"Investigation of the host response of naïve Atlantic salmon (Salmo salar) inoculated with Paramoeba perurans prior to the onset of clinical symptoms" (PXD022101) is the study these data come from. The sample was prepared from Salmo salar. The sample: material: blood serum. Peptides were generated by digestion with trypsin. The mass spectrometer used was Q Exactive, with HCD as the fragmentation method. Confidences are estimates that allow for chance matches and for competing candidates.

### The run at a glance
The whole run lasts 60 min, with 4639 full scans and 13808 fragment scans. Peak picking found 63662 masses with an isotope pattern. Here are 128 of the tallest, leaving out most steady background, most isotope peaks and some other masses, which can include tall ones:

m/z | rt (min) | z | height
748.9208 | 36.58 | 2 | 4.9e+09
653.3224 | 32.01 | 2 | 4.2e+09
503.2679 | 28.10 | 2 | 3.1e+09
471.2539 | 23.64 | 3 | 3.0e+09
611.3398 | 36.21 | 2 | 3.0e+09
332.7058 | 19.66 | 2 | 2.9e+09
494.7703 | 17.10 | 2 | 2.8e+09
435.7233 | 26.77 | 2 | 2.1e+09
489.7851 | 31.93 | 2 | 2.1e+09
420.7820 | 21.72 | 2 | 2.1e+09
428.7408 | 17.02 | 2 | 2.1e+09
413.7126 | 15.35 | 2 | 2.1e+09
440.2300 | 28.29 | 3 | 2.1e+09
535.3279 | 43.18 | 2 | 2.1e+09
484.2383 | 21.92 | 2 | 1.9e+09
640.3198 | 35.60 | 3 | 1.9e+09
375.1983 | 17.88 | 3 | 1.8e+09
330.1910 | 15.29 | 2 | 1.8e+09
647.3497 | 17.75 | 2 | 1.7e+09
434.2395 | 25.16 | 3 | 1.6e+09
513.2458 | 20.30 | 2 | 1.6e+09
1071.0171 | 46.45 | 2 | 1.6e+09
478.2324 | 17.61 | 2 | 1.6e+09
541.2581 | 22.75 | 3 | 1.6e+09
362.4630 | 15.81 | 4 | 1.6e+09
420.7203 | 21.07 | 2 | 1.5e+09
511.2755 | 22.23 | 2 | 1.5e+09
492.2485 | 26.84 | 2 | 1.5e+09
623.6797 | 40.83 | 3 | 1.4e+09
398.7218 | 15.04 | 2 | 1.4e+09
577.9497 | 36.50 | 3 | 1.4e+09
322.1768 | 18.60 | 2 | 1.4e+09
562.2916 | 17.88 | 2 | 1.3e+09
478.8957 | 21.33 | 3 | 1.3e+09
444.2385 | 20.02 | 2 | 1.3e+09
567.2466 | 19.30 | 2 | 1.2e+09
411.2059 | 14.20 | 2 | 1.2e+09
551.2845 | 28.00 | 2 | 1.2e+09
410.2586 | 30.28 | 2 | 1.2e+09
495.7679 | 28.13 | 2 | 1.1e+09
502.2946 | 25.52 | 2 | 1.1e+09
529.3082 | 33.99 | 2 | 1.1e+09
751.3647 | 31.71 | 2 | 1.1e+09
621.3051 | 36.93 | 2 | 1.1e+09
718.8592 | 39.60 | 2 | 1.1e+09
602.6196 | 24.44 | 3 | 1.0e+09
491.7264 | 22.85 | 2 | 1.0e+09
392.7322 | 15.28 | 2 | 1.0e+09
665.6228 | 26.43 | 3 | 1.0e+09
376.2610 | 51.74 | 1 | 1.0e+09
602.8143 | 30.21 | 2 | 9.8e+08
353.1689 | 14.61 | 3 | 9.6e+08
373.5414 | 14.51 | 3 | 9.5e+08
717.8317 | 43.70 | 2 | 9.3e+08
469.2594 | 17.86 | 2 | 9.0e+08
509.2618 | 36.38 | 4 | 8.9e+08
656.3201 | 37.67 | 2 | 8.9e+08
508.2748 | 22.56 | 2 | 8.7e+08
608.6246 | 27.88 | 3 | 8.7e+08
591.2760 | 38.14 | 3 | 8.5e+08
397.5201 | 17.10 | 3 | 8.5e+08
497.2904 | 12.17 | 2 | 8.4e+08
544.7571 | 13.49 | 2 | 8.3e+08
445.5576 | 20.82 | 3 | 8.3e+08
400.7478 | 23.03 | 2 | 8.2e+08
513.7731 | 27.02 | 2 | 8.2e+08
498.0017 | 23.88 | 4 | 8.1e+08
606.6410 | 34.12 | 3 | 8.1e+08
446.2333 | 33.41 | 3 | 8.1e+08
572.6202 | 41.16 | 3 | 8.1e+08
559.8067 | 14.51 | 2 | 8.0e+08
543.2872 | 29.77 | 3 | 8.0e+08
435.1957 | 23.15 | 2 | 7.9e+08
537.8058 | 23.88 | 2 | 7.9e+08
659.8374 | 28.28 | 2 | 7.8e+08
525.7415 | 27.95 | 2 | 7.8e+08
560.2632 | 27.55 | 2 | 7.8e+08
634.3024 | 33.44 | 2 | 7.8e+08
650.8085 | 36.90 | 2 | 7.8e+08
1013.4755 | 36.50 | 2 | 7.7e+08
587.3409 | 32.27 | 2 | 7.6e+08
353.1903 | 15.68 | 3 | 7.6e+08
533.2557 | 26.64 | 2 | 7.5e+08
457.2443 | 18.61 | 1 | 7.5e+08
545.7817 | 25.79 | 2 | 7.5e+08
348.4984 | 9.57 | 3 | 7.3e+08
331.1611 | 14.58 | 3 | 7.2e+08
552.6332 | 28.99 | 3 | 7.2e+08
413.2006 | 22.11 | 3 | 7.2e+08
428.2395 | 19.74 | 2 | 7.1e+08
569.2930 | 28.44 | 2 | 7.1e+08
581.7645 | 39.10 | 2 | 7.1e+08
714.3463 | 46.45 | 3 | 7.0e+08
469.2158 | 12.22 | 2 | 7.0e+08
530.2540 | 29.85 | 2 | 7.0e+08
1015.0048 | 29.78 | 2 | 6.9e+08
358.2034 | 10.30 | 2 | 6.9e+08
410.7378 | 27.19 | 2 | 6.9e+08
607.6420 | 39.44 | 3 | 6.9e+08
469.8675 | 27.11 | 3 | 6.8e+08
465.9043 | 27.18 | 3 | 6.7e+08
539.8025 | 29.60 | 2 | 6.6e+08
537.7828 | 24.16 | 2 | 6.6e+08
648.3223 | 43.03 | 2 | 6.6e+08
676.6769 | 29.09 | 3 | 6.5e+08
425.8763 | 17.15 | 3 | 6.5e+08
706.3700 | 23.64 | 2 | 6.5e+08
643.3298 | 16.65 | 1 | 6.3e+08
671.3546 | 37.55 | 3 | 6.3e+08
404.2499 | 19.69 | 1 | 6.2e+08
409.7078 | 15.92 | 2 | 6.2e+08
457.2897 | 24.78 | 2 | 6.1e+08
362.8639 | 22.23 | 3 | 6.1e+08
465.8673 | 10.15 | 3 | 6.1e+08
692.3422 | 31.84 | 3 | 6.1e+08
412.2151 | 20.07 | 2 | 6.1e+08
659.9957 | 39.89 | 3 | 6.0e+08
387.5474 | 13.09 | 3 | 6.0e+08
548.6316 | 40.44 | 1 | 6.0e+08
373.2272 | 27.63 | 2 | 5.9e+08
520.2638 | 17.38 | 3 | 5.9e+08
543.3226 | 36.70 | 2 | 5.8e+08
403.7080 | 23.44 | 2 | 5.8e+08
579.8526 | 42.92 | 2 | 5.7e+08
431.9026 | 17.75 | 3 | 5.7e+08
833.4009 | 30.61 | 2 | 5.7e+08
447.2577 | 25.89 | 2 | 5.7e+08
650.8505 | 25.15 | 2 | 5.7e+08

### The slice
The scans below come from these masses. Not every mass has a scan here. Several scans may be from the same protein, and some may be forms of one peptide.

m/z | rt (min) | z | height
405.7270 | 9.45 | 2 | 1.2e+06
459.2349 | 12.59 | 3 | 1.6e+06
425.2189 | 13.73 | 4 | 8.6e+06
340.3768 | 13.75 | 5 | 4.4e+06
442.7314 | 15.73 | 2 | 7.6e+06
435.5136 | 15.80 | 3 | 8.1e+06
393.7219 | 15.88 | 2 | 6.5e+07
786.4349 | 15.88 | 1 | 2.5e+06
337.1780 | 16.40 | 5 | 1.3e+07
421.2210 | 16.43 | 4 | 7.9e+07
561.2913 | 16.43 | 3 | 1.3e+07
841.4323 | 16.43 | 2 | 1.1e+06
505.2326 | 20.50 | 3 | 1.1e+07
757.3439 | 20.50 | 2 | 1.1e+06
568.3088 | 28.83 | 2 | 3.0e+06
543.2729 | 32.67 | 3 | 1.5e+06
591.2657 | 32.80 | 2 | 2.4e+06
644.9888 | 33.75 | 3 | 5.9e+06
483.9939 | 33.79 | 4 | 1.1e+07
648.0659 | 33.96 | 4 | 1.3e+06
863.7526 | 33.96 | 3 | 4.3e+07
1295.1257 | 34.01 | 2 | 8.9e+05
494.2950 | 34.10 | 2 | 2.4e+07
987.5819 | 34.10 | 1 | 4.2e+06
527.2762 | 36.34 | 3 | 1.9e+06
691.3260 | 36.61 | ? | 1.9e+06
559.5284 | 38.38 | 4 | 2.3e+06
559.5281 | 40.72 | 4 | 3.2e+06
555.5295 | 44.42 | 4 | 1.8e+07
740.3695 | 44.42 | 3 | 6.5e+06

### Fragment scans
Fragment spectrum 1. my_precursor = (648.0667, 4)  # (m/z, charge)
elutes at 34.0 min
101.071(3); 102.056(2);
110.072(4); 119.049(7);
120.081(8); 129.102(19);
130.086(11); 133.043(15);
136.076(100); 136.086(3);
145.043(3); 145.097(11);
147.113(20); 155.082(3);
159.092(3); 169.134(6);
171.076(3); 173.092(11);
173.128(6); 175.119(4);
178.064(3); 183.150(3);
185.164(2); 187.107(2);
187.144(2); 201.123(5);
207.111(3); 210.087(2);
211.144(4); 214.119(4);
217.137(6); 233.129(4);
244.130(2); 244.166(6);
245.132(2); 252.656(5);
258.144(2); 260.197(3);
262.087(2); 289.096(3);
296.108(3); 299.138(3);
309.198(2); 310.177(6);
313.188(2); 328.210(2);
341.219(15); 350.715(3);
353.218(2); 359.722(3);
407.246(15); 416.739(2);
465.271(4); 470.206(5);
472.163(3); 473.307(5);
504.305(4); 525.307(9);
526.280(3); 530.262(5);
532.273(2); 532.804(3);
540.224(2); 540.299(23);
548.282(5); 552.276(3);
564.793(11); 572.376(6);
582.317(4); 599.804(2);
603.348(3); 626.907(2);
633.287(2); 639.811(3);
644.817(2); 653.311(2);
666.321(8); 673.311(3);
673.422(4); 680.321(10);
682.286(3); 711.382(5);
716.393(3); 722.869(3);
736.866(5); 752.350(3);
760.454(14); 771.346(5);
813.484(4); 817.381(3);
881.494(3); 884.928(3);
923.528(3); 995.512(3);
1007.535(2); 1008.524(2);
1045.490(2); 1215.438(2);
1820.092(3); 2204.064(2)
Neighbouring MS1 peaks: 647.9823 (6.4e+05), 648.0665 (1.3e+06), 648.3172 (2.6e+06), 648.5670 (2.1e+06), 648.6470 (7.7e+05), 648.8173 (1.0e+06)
Peak annotations:
147.11 → y1 +K
260.20 → y2 +I
473.31 → y4 +NV
572.38 → y5 +V
673.42 → y6 +T
760.45 → y7 +S
923.53 → y8 +Y
173.09 → b2 +TA
129.10 → y1-H2O
130.09 → y1-NH3
328.21 → y6-H2O^2+
155.08 → b2-H2O
145.10 → a2
244.13 → internal SVG
313.19 → internal VNV
101.07 → imm Q
102.06 → imm E
133.04 → imm C(cam)
136.08 → imm Y
ID: TAGPTDKQETC(+57.02)SVGAYYSTVNVIK - 90%
Source protein: ferroxidase (cp, A0A1S3KL83)

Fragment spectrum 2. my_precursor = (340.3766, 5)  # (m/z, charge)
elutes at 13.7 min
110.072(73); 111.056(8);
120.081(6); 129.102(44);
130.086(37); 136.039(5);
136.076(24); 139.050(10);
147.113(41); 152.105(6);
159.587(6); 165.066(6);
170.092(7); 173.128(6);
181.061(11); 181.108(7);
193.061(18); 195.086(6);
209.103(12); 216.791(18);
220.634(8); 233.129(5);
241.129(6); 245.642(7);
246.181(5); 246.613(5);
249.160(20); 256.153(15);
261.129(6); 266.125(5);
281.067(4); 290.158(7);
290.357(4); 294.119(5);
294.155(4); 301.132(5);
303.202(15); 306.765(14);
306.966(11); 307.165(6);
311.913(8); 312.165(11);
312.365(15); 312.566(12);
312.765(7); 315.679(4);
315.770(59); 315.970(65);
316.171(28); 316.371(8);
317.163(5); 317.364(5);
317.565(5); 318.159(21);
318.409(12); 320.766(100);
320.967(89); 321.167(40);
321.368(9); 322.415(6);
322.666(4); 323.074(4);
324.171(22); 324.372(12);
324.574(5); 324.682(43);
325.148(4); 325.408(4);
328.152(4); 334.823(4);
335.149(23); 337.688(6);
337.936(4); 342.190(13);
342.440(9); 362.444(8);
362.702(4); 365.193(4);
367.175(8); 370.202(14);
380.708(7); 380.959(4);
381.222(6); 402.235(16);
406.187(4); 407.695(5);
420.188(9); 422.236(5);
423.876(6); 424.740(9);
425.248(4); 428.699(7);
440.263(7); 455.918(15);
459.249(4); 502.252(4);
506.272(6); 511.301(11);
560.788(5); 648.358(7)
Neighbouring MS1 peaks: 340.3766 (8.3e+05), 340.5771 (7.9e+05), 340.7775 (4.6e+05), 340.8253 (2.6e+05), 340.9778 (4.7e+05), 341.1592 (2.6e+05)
Peak annotations:
147.11 → y1 +K
246.18 → y2 +V
303.20 → y3 +G
152.11 → y3^2+
440.26 → y4 +H
220.63 → y4^2+
511.30 → y5 +A
256.15 → y5^2+
648.36 → y6 +H
324.68 → y6^2+
216.79 → y6^3+
381.22 → y7^2+ +I
424.74 → y8^2+ +S
506.27 → y9^2+ +Y
370.20 → y10^3+ +P
422.24 → y11^3+ +R
455.92 → y12^3+ +T
129.10 → y1-H2O
130.09 → y1-NH3
316.17 → y6-NH3^2+
266.13 → internal AHG
294.16 → internal HGV
365.19 → internal AHGV
459.25 → internal IHAH
110.07 → imm H
136.08 → imm Y
ID: NM(+15.99)ATRPYSIHAHGVK - 99%
Source protein: ferroxidase (cp, A0A1S3KL83)

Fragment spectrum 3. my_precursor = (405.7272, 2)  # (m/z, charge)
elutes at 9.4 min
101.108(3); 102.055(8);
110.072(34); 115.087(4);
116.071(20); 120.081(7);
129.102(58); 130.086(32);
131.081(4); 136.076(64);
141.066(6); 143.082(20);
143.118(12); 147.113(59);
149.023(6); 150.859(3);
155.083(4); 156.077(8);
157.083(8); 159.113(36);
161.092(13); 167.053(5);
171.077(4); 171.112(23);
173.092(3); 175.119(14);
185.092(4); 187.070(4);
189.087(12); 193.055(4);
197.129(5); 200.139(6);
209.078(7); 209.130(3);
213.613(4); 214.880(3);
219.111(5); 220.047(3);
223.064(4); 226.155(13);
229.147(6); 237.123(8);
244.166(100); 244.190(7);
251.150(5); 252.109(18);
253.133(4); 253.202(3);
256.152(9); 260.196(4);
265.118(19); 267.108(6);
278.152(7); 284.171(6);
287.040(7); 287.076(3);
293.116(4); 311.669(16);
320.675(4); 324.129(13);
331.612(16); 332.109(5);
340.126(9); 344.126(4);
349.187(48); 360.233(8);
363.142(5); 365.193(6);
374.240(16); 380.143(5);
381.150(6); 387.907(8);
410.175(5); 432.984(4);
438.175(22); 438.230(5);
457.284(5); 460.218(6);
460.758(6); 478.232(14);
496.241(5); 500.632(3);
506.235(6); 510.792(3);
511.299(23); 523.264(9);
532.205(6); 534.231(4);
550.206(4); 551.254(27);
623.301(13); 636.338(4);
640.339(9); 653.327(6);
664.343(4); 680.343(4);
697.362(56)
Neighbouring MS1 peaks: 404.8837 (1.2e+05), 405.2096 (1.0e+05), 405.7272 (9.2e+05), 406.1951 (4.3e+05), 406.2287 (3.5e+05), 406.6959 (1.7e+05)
Peak annotations:
147.11 → y1 +K
260.20 → y2 +I
374.24 → y3 +N
511.30 → y4 +H
256.15 → y4^2+
640.34 → y5 +E
320.68 → y5^2+
697.36 → y6 +G
349.19 → y6^2+
171.11 → b2 +LG
219.11 → b4^2+ +EH
551.25 → b5 +N
664.34 → b6 +I
129.10 → y1-H2O
130.09 → y1-NH3
311.67 → y5-H2O^2+
680.34 → y6-NH3
534.23 → b5-NH3
143.12 → a2
523.26 → a5
324.13 → internal GEH
363.14 → internal EHN-H2O
365.19 → internal HNI
381.15 → internal EHN
438.18 → internal GEHN
101.11 → imm K
102.06 → imm E
110.07 → imm H
ID: LGEHNIK - 99%
Source protein: Trypsin-1 (P35031)

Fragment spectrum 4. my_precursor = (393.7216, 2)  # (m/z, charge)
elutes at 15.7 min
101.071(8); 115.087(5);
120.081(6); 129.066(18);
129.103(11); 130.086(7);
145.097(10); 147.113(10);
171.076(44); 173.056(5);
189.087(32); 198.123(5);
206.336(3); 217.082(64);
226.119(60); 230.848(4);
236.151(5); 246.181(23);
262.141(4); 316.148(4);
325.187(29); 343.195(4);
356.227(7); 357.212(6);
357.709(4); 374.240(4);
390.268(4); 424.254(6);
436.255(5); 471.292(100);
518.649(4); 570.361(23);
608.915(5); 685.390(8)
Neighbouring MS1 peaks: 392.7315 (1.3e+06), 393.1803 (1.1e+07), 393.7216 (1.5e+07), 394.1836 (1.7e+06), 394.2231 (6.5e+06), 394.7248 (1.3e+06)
Peak annotations:
147.11 → y1 +K
246.18 → y2 +V
374.24 → y3 +Q
471.29 → y4 +P
236.15 → y4^2+
570.36 → y5 +V
685.39 → y6 +D
343.20 → y6^2+
217.08 → b2 +TD
316.15 → b3 +V
129.10 → y1-H2O
130.09 → y1-NH3
356.23 → y3-H2O
357.21 → y3-NH3
189.09 → a2
198.12 → internal PQ-CO
226.12 → internal PQ
325.19 → internal VPQ
424.25 → internal VPQV
101.07 → imm Q
ID: TDVPQVK - 99%
Source protein: ferroxidase (cp, A0A1S3KL83)

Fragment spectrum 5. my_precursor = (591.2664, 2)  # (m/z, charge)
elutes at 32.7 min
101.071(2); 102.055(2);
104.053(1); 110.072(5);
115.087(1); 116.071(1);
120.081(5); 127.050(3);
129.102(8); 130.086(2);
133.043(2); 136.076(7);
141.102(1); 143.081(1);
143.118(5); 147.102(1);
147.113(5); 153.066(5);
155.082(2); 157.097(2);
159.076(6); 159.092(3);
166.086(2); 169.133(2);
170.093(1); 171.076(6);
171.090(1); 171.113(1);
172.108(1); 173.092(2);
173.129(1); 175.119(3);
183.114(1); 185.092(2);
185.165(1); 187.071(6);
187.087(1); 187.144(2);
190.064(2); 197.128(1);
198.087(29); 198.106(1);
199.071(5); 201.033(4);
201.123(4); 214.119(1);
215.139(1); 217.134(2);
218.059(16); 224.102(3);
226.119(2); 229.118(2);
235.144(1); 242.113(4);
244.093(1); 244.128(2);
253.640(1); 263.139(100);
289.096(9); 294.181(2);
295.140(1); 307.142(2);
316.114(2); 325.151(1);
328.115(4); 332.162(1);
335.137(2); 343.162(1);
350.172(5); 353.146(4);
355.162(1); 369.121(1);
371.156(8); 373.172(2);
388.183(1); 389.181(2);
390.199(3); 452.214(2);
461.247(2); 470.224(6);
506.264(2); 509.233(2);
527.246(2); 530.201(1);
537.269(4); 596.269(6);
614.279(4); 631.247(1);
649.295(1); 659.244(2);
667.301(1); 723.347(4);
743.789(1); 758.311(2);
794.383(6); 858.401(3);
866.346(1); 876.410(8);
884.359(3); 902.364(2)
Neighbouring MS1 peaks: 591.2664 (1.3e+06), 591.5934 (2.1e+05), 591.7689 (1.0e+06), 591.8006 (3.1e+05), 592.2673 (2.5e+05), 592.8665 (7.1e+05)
Peak annotations: none made
ID: no confident match

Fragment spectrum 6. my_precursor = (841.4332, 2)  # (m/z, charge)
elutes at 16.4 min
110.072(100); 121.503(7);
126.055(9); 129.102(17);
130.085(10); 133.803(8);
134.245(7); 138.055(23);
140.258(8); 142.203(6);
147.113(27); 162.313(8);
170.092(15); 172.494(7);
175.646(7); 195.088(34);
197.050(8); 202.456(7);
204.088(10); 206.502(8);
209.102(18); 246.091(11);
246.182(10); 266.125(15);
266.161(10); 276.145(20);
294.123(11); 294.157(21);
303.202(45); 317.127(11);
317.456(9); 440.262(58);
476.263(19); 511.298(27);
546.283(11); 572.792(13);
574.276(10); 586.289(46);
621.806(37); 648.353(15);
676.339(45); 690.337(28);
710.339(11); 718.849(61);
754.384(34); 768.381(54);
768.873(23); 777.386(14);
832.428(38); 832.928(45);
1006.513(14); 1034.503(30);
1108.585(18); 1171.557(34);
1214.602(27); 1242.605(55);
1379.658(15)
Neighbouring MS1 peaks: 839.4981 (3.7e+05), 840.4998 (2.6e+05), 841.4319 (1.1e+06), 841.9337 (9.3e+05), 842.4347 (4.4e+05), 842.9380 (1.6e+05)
Against scan 2, the neutral mass is about 15.99 Da lighter. Recurring here: scan 2's y1, y2, y3, y4, y5 and y6.
Peak annotations:
147.11 → y1 +K
246.18 → y2 +V
303.20 → y3 +G
440.26 → y4 +H
511.30 → y5 +A
648.35 → y6 +H
1108.59 → y10
246.09 → b2 +NM
317.13 → b3 +A
574.28 → b5 +TR
1034.50 → b9
1171.56 → b10 +H
586.29 → b10^2+
1242.61 → b11 +A
621.81 → b11^2+
1379.66 → b12 +H
690.34 → b12^2+
718.85 → b13^2+ +G
768.38 → b14^2+ +V
129.10 → y1-H2O
130.09 → y1-NH3
546.28 → y10-NH3^2+
710.34 → b13-NH3^2+
1006.51 → a9
1214.60 → a11
832.43 → precursor-H2O^2+
832.93 → precursor-NH3^2+
195.09 → internal HG
209.10 → internal HA
266.13 → internal AHG
294.16 → internal HGV
110.07 → imm H
ID: NMATRPYSIHAHGVK - 99%
Source protein: ferroxidase (cp, A0A1S3KL83)

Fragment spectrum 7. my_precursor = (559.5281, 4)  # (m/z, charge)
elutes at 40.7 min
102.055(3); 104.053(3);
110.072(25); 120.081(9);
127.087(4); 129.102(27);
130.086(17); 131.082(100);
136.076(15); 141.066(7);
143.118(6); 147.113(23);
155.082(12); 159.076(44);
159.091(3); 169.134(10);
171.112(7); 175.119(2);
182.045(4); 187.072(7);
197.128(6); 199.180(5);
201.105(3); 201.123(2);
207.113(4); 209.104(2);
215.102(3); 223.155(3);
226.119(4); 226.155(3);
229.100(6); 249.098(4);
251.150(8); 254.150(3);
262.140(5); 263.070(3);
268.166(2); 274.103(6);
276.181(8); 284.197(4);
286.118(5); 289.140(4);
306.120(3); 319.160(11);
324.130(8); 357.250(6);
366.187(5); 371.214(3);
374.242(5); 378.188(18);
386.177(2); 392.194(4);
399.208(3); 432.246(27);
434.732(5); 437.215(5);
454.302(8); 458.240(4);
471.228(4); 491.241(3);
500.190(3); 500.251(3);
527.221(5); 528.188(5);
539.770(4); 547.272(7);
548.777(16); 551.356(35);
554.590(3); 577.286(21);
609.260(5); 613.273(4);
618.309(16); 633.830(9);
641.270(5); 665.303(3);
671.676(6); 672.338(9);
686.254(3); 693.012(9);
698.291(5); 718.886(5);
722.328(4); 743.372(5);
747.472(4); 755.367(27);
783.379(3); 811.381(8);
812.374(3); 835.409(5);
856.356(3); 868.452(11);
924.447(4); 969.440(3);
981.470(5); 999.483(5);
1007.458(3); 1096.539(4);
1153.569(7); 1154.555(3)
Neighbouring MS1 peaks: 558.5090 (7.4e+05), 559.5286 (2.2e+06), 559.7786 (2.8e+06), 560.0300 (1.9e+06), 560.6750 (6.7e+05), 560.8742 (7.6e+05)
Peak annotations:
147.11 → y1 +K
262.14 → y2 +D
319.16 → y3 +G
432.25 → y4 +I
547.27 → y5 +D
618.31 → y6 +A
755.37 → y7 +H
378.19 → y7^2+
868.45 → y8 +I
434.73 → y8^2+
999.48 → y9 +M
500.25 → y9^2+
1096.54 → y10 +P
548.78 → y10^2+
366.19 → y10^3+
1153.57 → y11 +G
577.29 → y11^2+
633.83 → y12^2+ +L
718.89 → y14^2+ +GI
693.01 → y19^3+
159.08 → b2 +SA
274.10 → b3 +D
686.25 → b6 +M(+15.99)QH
856.36 → b8 +LG
969.44 → b9 +I
129.10 → y1-H2O
130.09 → y1-NH3
491.24 → y9-H2O^2+
539.77 → y10-H2O^2+
141.07 → b2-H2O
131.08 → a2
127.09 → internal GP-CO
143.12 → internal LG-CO
155.08 → internal GP
171.11 → internal LG
187.07 → internal AD
201.11 → internal PM-CO
209.10 → internal HA
223.16 → internal HL-CO
229.10 → internal PM
251.15 → internal HL
263.07 → internal DM(+15.99)
268.17 → internal LGP
284.20 → internal LGI
324.13 → internal HAD
399.21 → internal LGPM
437.22 → internal IHAD
528.19 → internal DM(+15.99)QH
665.30 → internal PMIHAD
104.05 → imm M
110.07 → imm H
ID: SADM(+15.99)QHLGILGPMIHADIGDK - 99%
Source protein: ferroxidase (cp, A0A1S3KL83)

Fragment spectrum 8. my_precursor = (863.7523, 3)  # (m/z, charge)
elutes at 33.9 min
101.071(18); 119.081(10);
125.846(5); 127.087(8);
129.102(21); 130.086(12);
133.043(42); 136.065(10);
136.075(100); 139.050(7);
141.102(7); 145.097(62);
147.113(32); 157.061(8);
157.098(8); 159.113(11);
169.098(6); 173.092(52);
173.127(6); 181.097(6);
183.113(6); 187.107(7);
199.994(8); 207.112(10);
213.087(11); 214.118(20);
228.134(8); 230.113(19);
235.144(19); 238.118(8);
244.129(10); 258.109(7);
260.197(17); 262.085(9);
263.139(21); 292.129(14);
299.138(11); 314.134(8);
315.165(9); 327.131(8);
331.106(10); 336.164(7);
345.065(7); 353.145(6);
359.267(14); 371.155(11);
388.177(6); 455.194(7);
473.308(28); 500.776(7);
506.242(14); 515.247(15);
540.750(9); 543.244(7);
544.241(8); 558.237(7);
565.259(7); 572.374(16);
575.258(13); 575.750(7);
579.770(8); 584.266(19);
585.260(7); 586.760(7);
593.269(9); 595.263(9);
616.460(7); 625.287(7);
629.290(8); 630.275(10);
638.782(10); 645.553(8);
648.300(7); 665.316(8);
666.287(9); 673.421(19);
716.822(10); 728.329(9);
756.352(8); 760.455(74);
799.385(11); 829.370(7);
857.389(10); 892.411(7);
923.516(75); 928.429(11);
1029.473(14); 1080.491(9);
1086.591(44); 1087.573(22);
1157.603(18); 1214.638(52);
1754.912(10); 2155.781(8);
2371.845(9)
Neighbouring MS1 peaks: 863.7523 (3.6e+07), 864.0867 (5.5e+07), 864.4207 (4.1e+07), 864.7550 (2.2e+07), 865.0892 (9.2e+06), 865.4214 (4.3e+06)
The same neutral mass as scan 1, at another charge and at about the same time. The peaks in common include scan 1's b2, y1, y2, y4, y5, y6, y7 and y8.
Peak annotations:
147.11 → y1 +K
260.20 → y2 +I
359.27 → y3 +V
473.31 → y4 +N
572.37 → y5 +V
673.42 → y6 +T
760.46 → y7 +S
923.52 → y8 +Y
1086.59 → y9 +Y
1157.60 → y10 +A
1214.64 → y11 +G
173.09 → b2 +TA
230.11 → b3 +G
543.24 → b6 +PTD
799.39 → b8 +KQ
928.43 → b9 +E
1029.47 → b10 +T
515.25 → b10^2+
595.26 → b11^2+ +C(+57.02)
638.78 → b12^2+ +S
716.82 → b14^2+ +VG
129.10 → y1-H2O
130.09 → y1-NH3
506.24 → b10-H2O^2+
630.28 → b12-NH3^2+
145.10 → a2
157.10 → internal VG
159.11 → internal SV-CO
169.10 → internal SV-H2O
187.11 → internal SV
214.12 → internal VN
228.13 → internal VGA
244.13 → internal DK
258.11 → internal QE
262.09 → internal TC(+57.02)
292.13 → internal GAY
314.13 → internal PTD
315.17 → internal TVN
371.16 → internal GPTD
455.19 → internal GAYY
101.07 → imm Q
133.04 → imm C(cam)
136.08 → imm Y
ID: TAGPTDKQETC(+57.02)SVGAYYSTVNVIK - 99%
Source protein: ferroxidase (cp, A0A1S3KL83)

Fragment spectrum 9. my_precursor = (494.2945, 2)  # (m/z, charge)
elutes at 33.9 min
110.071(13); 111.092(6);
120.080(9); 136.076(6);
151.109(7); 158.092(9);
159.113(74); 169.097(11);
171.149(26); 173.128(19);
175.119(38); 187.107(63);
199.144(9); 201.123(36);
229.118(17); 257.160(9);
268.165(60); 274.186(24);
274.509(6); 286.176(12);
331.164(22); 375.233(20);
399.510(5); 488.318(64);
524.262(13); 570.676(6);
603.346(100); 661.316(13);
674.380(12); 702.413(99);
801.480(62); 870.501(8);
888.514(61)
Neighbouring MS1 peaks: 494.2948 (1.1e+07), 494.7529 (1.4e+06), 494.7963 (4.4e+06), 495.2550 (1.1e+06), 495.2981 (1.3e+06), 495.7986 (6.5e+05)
Peak annotations:
175.12 → y1 +R
375.23 → y3 +SI
488.32 → y4 +I
801.48 → y7 +EAL
888.51 → y8 +S
187.11 → b2 +VS
158.09 → y1-NH3
870.50 → y8-H2O
169.10 → b2-H2O
159.11 → a2
173.13 → internal IS-CO
201.12 → internal IS
ID: VSEALISIR - 99%
Source protein: Multidrug resistance-associated protein 4 (LOC106586269, A0A1S3PMF3)

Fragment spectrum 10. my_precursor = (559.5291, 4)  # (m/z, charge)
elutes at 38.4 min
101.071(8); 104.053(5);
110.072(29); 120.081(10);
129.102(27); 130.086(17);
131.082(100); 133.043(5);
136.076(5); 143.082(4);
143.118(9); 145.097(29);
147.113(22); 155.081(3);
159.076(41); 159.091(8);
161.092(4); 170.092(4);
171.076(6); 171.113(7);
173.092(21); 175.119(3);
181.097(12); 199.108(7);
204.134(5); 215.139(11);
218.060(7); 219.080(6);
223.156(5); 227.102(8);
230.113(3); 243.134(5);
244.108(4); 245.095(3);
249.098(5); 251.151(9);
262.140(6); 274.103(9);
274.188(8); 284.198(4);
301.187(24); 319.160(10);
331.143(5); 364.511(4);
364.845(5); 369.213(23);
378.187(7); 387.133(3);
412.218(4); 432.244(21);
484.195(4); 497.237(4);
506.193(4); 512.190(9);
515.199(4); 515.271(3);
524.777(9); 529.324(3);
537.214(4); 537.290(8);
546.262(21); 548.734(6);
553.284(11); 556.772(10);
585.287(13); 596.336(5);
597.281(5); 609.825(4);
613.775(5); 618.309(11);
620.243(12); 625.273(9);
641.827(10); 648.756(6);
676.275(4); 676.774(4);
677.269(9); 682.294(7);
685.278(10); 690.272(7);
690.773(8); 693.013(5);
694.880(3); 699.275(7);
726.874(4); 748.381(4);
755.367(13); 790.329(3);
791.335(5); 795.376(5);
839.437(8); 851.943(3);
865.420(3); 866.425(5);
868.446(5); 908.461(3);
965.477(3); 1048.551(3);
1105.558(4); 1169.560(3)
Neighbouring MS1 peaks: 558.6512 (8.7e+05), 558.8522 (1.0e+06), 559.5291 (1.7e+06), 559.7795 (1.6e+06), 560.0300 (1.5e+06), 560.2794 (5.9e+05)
Same precursor as scan 7, but 2 min earlier. A modification may sit on another residue here, which would move the fragments between the two sites. Recurring here: that scan's y2, y3, y4, y6, y7, y7^2+, y8 and y19^3+.
Peak annotations:
147.11 → y1 +K
262.14 → y2 +D
319.16 → y3 +G
432.24 → y4 +I
618.31 → y6 +AD
755.37 → y7 +H
378.19 → y7^2+
868.45 → y8 +I
556.77 → y10^2+ +PM(+15.99)
1169.56 → y11 +G
585.29 → y11^2+
641.83 → y12^2+ +L
726.87 → y14^2+ +GI
851.94 → y16^2+ +HL
693.01 → y19^3+ +DMQ
159.08 → b2 +SA
274.10 → b3 +D
129.10 → y1-H2O
130.09 → y1-NH3
524.78 → y10-CH4SO^2+
1105.56 → y11-CH4SO
553.28 → y11-CH4SO^2+
609.83 → y12-CH4SO^2+
694.88 → y14-CH4SO^2+
387.13 → b4-H2O
131.08 → a2
143.12 → internal LG-CO
155.08 → internal GP
171.11 → internal LG
223.16 → internal HL-CO
245.10 → internal PM(+15.99)
251.15 → internal HL
284.20 → internal LGI
512.19 → internal DMQH
101.07 → imm Q
104.05 → imm M
110.07 → imm H
ID: SADMQHLGILGPM(+15.99)IHADIGDK - 99%
Source protein: ferroxidase (cp, A0A1S3KL83)

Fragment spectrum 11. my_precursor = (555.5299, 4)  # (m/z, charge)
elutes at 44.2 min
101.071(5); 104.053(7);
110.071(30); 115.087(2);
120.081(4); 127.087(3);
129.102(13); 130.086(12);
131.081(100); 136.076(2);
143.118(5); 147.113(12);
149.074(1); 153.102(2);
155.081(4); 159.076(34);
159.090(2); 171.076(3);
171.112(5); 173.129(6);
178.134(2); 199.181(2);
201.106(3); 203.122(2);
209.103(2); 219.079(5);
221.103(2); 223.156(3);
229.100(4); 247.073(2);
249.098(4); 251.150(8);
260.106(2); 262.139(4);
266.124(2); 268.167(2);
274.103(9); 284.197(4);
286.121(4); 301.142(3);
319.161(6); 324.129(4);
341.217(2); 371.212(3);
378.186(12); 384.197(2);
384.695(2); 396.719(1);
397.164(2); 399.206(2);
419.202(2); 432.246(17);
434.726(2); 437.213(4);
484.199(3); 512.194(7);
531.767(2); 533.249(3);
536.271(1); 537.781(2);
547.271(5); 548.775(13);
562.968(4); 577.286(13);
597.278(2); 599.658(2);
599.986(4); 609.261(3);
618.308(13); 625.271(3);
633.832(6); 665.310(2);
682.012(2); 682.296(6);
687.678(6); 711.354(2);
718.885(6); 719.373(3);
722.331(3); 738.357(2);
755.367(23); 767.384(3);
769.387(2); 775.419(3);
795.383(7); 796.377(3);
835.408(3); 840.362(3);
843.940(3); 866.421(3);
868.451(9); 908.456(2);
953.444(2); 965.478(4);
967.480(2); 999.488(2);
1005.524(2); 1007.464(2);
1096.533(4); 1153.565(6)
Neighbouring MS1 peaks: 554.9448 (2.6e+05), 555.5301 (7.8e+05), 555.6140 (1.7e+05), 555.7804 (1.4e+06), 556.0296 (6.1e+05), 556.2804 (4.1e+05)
Against scan 7, this peptide measures about 15.99 Da lighter. Shared peaks include scan 7's y8^2+, y9, y10, y10^2+, y11, y11^2+, y12^2+ and y14^2+. Shifted by that mass, divided by the ion's charge: that scan's b8 to 840.36, b9 to 953.44, y19^3+ to 687.68.
Peak annotations:
147.11 → y1 +K
262.14 → y2 +D
319.16 → y3 +G
432.25 → y4 +I
547.27 → y5 +D
618.31 → y6 +A
755.37 → y7 +H
378.19 → y7^2+
868.45 → y8 +I
434.73 → y8^2+
999.49 → y9 +M
1096.53 → y10 +P
548.78 → y10^2+
1153.57 → y11 +G
577.29 → y11^2+
633.83 → y12^2+ +L
718.89 → y14^2+ +GI
775.42 → y15^2+ +L
843.94 → y16^2+ +H
562.97 → y16^3+
687.68 → y19^3+ +DMQ
711.35 → y20^3+ +A
159.08 → b2 +SA
274.10 → b3 +D
840.36 → b8
953.44 → b9 +I
129.10 → y1-H2O
130.09 → y1-NH3
301.14 → y6-NH3^2+
131.08 → a2
127.09 → internal GP-CO
143.12 → internal LG-CO
155.08 → internal GP
171.11 → internal LG
201.11 → internal PM-CO
209.10 → internal HA
219.08 → internal DM-CO
223.16 → internal HL-CO
229.10 → internal PM
247.07 → internal DM
251.15 → internal HL
260.11 → internal MQ
266.12 → internal QH
268.17 → internal LGP
284.20 → internal LGI
286.12 → internal GPM
324.13 → internal HAD
341.22 → internal GILG
397.16 → internal MQH
399.21 → internal LGPM
437.21 → internal IHAD
512.19 → internal DMQH
665.31 → internal PMIHAD
101.07 → imm Q
104.05 → imm M
110.07 → imm H
ID: SADMQHLGILGPMIHADIGDK - 99%
Source protein: ferroxidase (cp, A0A1S3KL83)

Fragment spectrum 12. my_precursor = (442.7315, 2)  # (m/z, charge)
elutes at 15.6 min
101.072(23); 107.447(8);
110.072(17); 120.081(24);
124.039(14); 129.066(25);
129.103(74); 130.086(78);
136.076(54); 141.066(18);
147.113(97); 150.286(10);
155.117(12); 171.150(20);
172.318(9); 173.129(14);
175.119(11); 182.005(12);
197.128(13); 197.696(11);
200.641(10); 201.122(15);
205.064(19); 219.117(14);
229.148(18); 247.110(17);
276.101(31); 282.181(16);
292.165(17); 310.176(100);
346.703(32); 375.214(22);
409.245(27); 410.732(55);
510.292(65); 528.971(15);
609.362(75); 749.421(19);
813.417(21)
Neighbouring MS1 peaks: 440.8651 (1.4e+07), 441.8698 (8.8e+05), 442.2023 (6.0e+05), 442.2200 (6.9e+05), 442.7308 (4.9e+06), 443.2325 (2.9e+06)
Peak annotations:
147.11 → y1 +K
310.18 → y2 +Y
409.25 → y3 +V
510.29 → y4 +T
609.36 → y5 +V
813.42 → y7 +GM(+15.99)
129.07 → b2 +AG
276.10 → b3 +M(+15.99)
129.10 → y1-H2O
130.09 → y1-NH3
292.17 → y2-H2O
749.42 → y7-CH4SO
101.07 → a2
410.73 → precursor-CH4SO^2+
173.13 → internal VT-CO
201.12 → internal VT
205.06 → internal GM(+15.99)
219.12 → internal M(+15.99)V-CO
247.11 → internal M(+15.99)V
136.08 → imm Y
ID: AGM(+15.99)VTVYK - 99%
Source protein: ferroxidase (cp, A0A1S3KL83)

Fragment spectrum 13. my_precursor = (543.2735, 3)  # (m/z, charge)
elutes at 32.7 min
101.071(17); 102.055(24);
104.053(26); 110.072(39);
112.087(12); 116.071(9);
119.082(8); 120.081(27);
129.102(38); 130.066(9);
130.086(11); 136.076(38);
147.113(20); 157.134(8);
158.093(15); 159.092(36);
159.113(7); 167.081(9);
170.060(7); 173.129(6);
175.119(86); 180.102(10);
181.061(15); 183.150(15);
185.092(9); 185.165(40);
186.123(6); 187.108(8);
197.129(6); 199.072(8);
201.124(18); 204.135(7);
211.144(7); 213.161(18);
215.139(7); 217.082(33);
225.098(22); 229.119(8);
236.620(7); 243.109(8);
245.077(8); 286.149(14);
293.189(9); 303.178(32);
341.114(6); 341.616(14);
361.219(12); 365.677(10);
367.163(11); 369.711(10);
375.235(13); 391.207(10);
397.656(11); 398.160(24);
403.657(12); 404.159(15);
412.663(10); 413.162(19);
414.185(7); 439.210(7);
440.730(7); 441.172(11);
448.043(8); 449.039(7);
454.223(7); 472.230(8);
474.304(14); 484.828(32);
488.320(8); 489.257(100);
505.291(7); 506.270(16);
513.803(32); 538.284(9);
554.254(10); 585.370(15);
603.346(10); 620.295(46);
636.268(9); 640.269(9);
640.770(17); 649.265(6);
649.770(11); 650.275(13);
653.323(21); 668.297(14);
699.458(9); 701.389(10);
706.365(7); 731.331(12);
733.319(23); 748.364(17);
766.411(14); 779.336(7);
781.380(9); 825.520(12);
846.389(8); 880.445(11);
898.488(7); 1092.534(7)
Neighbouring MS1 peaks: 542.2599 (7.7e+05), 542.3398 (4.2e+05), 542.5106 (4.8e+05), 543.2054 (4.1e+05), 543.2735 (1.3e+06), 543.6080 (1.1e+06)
Peak annotations:
175.12 → y1 +R
303.18 → y2 +Q
489.26 → y3 +W
620.30 → y4 +M
748.36 → y5 +Q
213.16 → b2 +VL
653.32 → b6
766.41 → b7 +L
880.45 → b8 +N
440.73 → b8^2+
158.09 → y1-NH3
286.15 → y2-NH3
472.23 → y3-NH3
236.62 → y3-NH3^2+
731.33 → y5-NH3
185.17 → a2
441.17 → internal SHTD
101.07 → imm Q
104.05 → imm M
110.07 → imm H
112.09 → imm R-NH3
159.09 → imm W
ID: VLSHTDLNQMWQR - 99%
Source protein: Glutaminyl-peptide cyclotransferase (LOC106610795, A0A1S3SNE3)

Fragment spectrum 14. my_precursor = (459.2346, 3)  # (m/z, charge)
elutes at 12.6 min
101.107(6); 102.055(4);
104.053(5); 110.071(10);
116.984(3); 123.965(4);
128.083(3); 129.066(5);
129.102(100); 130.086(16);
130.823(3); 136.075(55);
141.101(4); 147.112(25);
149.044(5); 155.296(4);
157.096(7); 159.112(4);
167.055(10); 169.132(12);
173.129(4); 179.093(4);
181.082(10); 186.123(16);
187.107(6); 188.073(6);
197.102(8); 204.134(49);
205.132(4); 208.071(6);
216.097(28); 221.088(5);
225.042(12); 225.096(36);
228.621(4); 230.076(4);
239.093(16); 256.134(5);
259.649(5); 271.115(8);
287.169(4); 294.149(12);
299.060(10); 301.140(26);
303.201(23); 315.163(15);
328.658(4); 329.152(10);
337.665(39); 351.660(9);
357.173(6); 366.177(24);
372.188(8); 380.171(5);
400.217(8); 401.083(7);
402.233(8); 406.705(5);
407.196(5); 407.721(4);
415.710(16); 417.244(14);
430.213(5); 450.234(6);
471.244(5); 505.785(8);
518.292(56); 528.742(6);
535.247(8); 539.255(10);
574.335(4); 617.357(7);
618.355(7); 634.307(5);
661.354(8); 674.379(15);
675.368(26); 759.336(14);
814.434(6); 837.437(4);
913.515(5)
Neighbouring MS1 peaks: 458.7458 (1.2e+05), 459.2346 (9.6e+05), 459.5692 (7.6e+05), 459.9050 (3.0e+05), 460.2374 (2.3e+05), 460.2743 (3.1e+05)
Peak annotations: none made
ID: unknown

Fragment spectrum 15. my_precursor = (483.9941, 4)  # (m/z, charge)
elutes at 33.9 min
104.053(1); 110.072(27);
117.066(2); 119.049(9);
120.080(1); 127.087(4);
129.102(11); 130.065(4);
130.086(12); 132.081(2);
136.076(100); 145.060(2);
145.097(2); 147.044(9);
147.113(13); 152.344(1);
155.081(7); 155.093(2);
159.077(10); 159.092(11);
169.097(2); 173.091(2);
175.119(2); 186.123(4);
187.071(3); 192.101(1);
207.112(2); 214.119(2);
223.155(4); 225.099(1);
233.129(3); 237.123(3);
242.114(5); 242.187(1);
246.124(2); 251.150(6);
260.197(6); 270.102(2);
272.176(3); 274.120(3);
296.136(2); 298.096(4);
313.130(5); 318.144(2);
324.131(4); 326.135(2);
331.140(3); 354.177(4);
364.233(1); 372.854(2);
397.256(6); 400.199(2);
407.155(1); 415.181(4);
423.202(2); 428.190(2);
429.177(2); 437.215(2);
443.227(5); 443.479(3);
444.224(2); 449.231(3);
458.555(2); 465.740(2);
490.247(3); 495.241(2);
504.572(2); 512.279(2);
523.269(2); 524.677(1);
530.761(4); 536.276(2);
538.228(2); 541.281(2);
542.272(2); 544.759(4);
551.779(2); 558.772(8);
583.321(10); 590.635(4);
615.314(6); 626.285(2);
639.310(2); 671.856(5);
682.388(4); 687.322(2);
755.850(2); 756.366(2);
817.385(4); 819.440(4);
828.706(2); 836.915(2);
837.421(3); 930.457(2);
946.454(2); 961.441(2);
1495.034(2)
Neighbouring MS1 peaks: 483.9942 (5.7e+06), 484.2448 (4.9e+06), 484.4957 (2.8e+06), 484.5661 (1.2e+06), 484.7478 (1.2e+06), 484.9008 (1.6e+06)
Peak annotations:
147.11 → y1 +K
260.20 → y2 +I
397.26 → y3 +H
512.28 → y4 +D
583.32 → y5 +A
682.39 → y6 +V
819.44 → y7 +H
490.25 → y8^2+ +C(+57.02)
558.77 → y9^2+ +H
372.85 → y9^3+
615.31 → y10^2+ +L
671.86 → y11^2+ +L
836.92 → y14^2+ +GSW
590.64 → y15^3+ +P
443.23 → y15^4+
318.14 → b3 +YPG
626.29 → b10^2+
129.10 → y1-H2O
130.09 → y1-NH3
242.19 → y2-H2O
233.13 → a2
117.07 → internal GS-CO
127.09 → internal PG-CO
145.06 → internal GS
155.08 → internal PG
159.08 → internal AD-CO
187.07 → internal AD
223.16 → internal LH-CO
242.11 → internal PGS
246.12 → internal SW-CO
251.15 → internal LH
270.10 → internal HC(+57.02)-CO
274.12 → internal SW
298.10 → internal HC(+57.02)
313.13 → internal GSW-H2O
324.13 → internal ADH
331.14 → internal GSW
364.23 → internal LLH
423.20 → internal HVAD
428.19 → internal PGSW
437.22 → internal ADHI
444.22 → internal GSWL
541.28 → internal PGSWL
110.07 → imm H
136.08 → imm Y
159.09 → imm W
443.48 → y15^4+ M+1
837.42 → y14^2+ M+1
ID: YPGSWLLHC(+57.02)HVADHIK - 99%
Source protein: ferroxidase (cp, A0A1S3KL83)

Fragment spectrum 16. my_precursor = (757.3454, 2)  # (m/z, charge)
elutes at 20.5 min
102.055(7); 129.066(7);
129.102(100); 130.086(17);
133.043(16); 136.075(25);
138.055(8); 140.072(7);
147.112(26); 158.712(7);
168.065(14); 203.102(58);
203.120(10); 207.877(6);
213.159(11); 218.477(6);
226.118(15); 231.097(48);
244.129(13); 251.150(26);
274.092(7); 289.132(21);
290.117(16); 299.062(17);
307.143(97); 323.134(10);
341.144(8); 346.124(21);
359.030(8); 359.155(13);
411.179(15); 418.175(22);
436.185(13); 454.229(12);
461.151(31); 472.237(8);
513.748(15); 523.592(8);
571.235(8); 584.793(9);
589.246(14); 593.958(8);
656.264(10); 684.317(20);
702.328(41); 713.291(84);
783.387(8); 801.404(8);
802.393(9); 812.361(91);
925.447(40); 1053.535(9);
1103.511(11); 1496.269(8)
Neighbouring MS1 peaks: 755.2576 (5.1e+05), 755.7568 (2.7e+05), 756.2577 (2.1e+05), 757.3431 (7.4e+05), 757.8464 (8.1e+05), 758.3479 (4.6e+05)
Peak annotations:
147.11 → y1 +K
307.14 → y2 +C(+57.02)
436.19 → y3 +E
656.26 → y5 +GY
713.29 → y6 +G
812.36 → y7 +V
925.45 → y8 +I
1053.54 → y9 +K
231.10 → b2 +TE
346.12 → b3 +D
461.15 → b4 +D
589.25 → b5 +K
702.33 → b6 +I
801.40 → b7 +V
129.10 → y1-H2O
130.09 → y1-NH3
289.13 → y2-H2O
290.12 → y2-NH3
418.18 → y3-H2O
571.24 → b5-H2O
684.32 → b6-H2O
783.39 → b7-H2O
203.10 → a2
213.16 → internal IV
244.13 → internal DK
359.16 → internal DDK
472.24 → internal DDKI
102.06 → imm E
133.04 → imm C(cam)
136.08 → imm Y
ID: TEDDKIVGGYEC(+57.02)K - 99%
Source protein: Trypsin-1 (P35031)

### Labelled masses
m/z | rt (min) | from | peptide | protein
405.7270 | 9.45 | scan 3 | LGEHNIK | Trypsin-1 (P35031)
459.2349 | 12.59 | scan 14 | unknown | -
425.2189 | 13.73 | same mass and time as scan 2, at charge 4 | NM(+15.99)ATRPYSIHAHGVK | ferroxidase (A0A1S3KL83)
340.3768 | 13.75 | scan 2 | NM(+15.99)ATRPYSIHAHGVK | ferroxidase (A0A1S3KL83)
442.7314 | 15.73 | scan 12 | AGM(+15.99)VTVYK | ferroxidase (A0A1S3KL83)
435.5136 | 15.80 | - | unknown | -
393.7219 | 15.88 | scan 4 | TDVPQVK | ferroxidase (A0A1S3KL83)
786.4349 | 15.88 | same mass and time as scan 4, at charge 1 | TDVPQVK | ferroxidase (A0A1S3KL83)
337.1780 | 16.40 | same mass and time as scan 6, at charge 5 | NMATRPYSIHAHGVK | ferroxidase (A0A1S3KL83)
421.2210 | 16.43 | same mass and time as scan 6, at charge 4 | NMATRPYSIHAHGVK | ferroxidase (A0A1S3KL83)
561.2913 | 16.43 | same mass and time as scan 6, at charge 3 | NMATRPYSIHAHGVK | ferroxidase (A0A1S3KL83)
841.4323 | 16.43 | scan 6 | NMATRPYSIHAHGVK | ferroxidase (A0A1S3KL83)
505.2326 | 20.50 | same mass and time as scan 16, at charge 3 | TEDDKIVGGYEC(+57.02)K | Trypsin-1 (P35031)
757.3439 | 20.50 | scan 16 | TEDDKIVGGYEC(+57.02)K | Trypsin-1 (P35031)
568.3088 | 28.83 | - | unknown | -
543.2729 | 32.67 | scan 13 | VLSHTDLNQMWQR | Glutaminyl-peptide cyclotransferase (A0A1S3SNE3)
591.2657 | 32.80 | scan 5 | unknown | -
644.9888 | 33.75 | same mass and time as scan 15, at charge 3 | YPGSWLLHC(+57.02)HVADHIK | ferroxidase (A0A1S3KL83)
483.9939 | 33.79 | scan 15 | YPGSWLLHC(+57.02)HVADHIK | ferroxidase (A0A1S3KL83)
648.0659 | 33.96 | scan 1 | TAGPTDKQETC(+57.02)SVGAYYSTVNVIK | ferroxidase (A0A1S3KL83)
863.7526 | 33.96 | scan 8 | TAGPTDKQETC(+57.02)SVGAYYSTVNVIK | ferroxidase (A0A1S3KL83)
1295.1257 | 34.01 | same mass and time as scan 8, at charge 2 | TAGPTDKQETC(+57.02)SVGAYYSTVNVIK | ferroxidase (A0A1S3KL83)
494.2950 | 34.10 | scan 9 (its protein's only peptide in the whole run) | VSEALISIR | Multidrug resistance-associated protein 4 (A0A1S3PMF3) (rests on one peptide)
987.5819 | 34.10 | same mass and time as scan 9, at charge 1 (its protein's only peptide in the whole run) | VSEALISIR | Multidrug resistance-associated protein 4 (A0A1S3PMF3) (rests on one peptide)
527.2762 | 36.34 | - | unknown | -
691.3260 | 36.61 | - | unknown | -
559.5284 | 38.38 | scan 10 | SADMQHLGILGPM(+15.99)IHADIGDK | ferroxidase (A0A1S3KL83)
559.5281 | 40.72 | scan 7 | SADM(+15.99)QHLGILGPMIHADIGDK | ferroxidase (A0A1S3KL83)
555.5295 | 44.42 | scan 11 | SADMQHLGILGPMIHADIGDK | ferroxidase (A0A1S3KL83)
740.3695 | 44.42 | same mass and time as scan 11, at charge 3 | SADMQHLGILGPMIHADIGDK | ferroxidase (A0A1S3KL83)

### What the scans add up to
- Scans 1, 2, 4, 6, 7, 8, 10, 11, 12 and 15: 6 peptides of ferroxidase (cp, A0A1S3KL83). These scans cover residues 853-873, 880-901, 918-941 and 1088-1111 of its 1122 residues.
- Scans 3 and 16: 2 peptides of Trypsin-1 (P35031). These scans cover residues 16-28 and 70-76 of its 242 residues.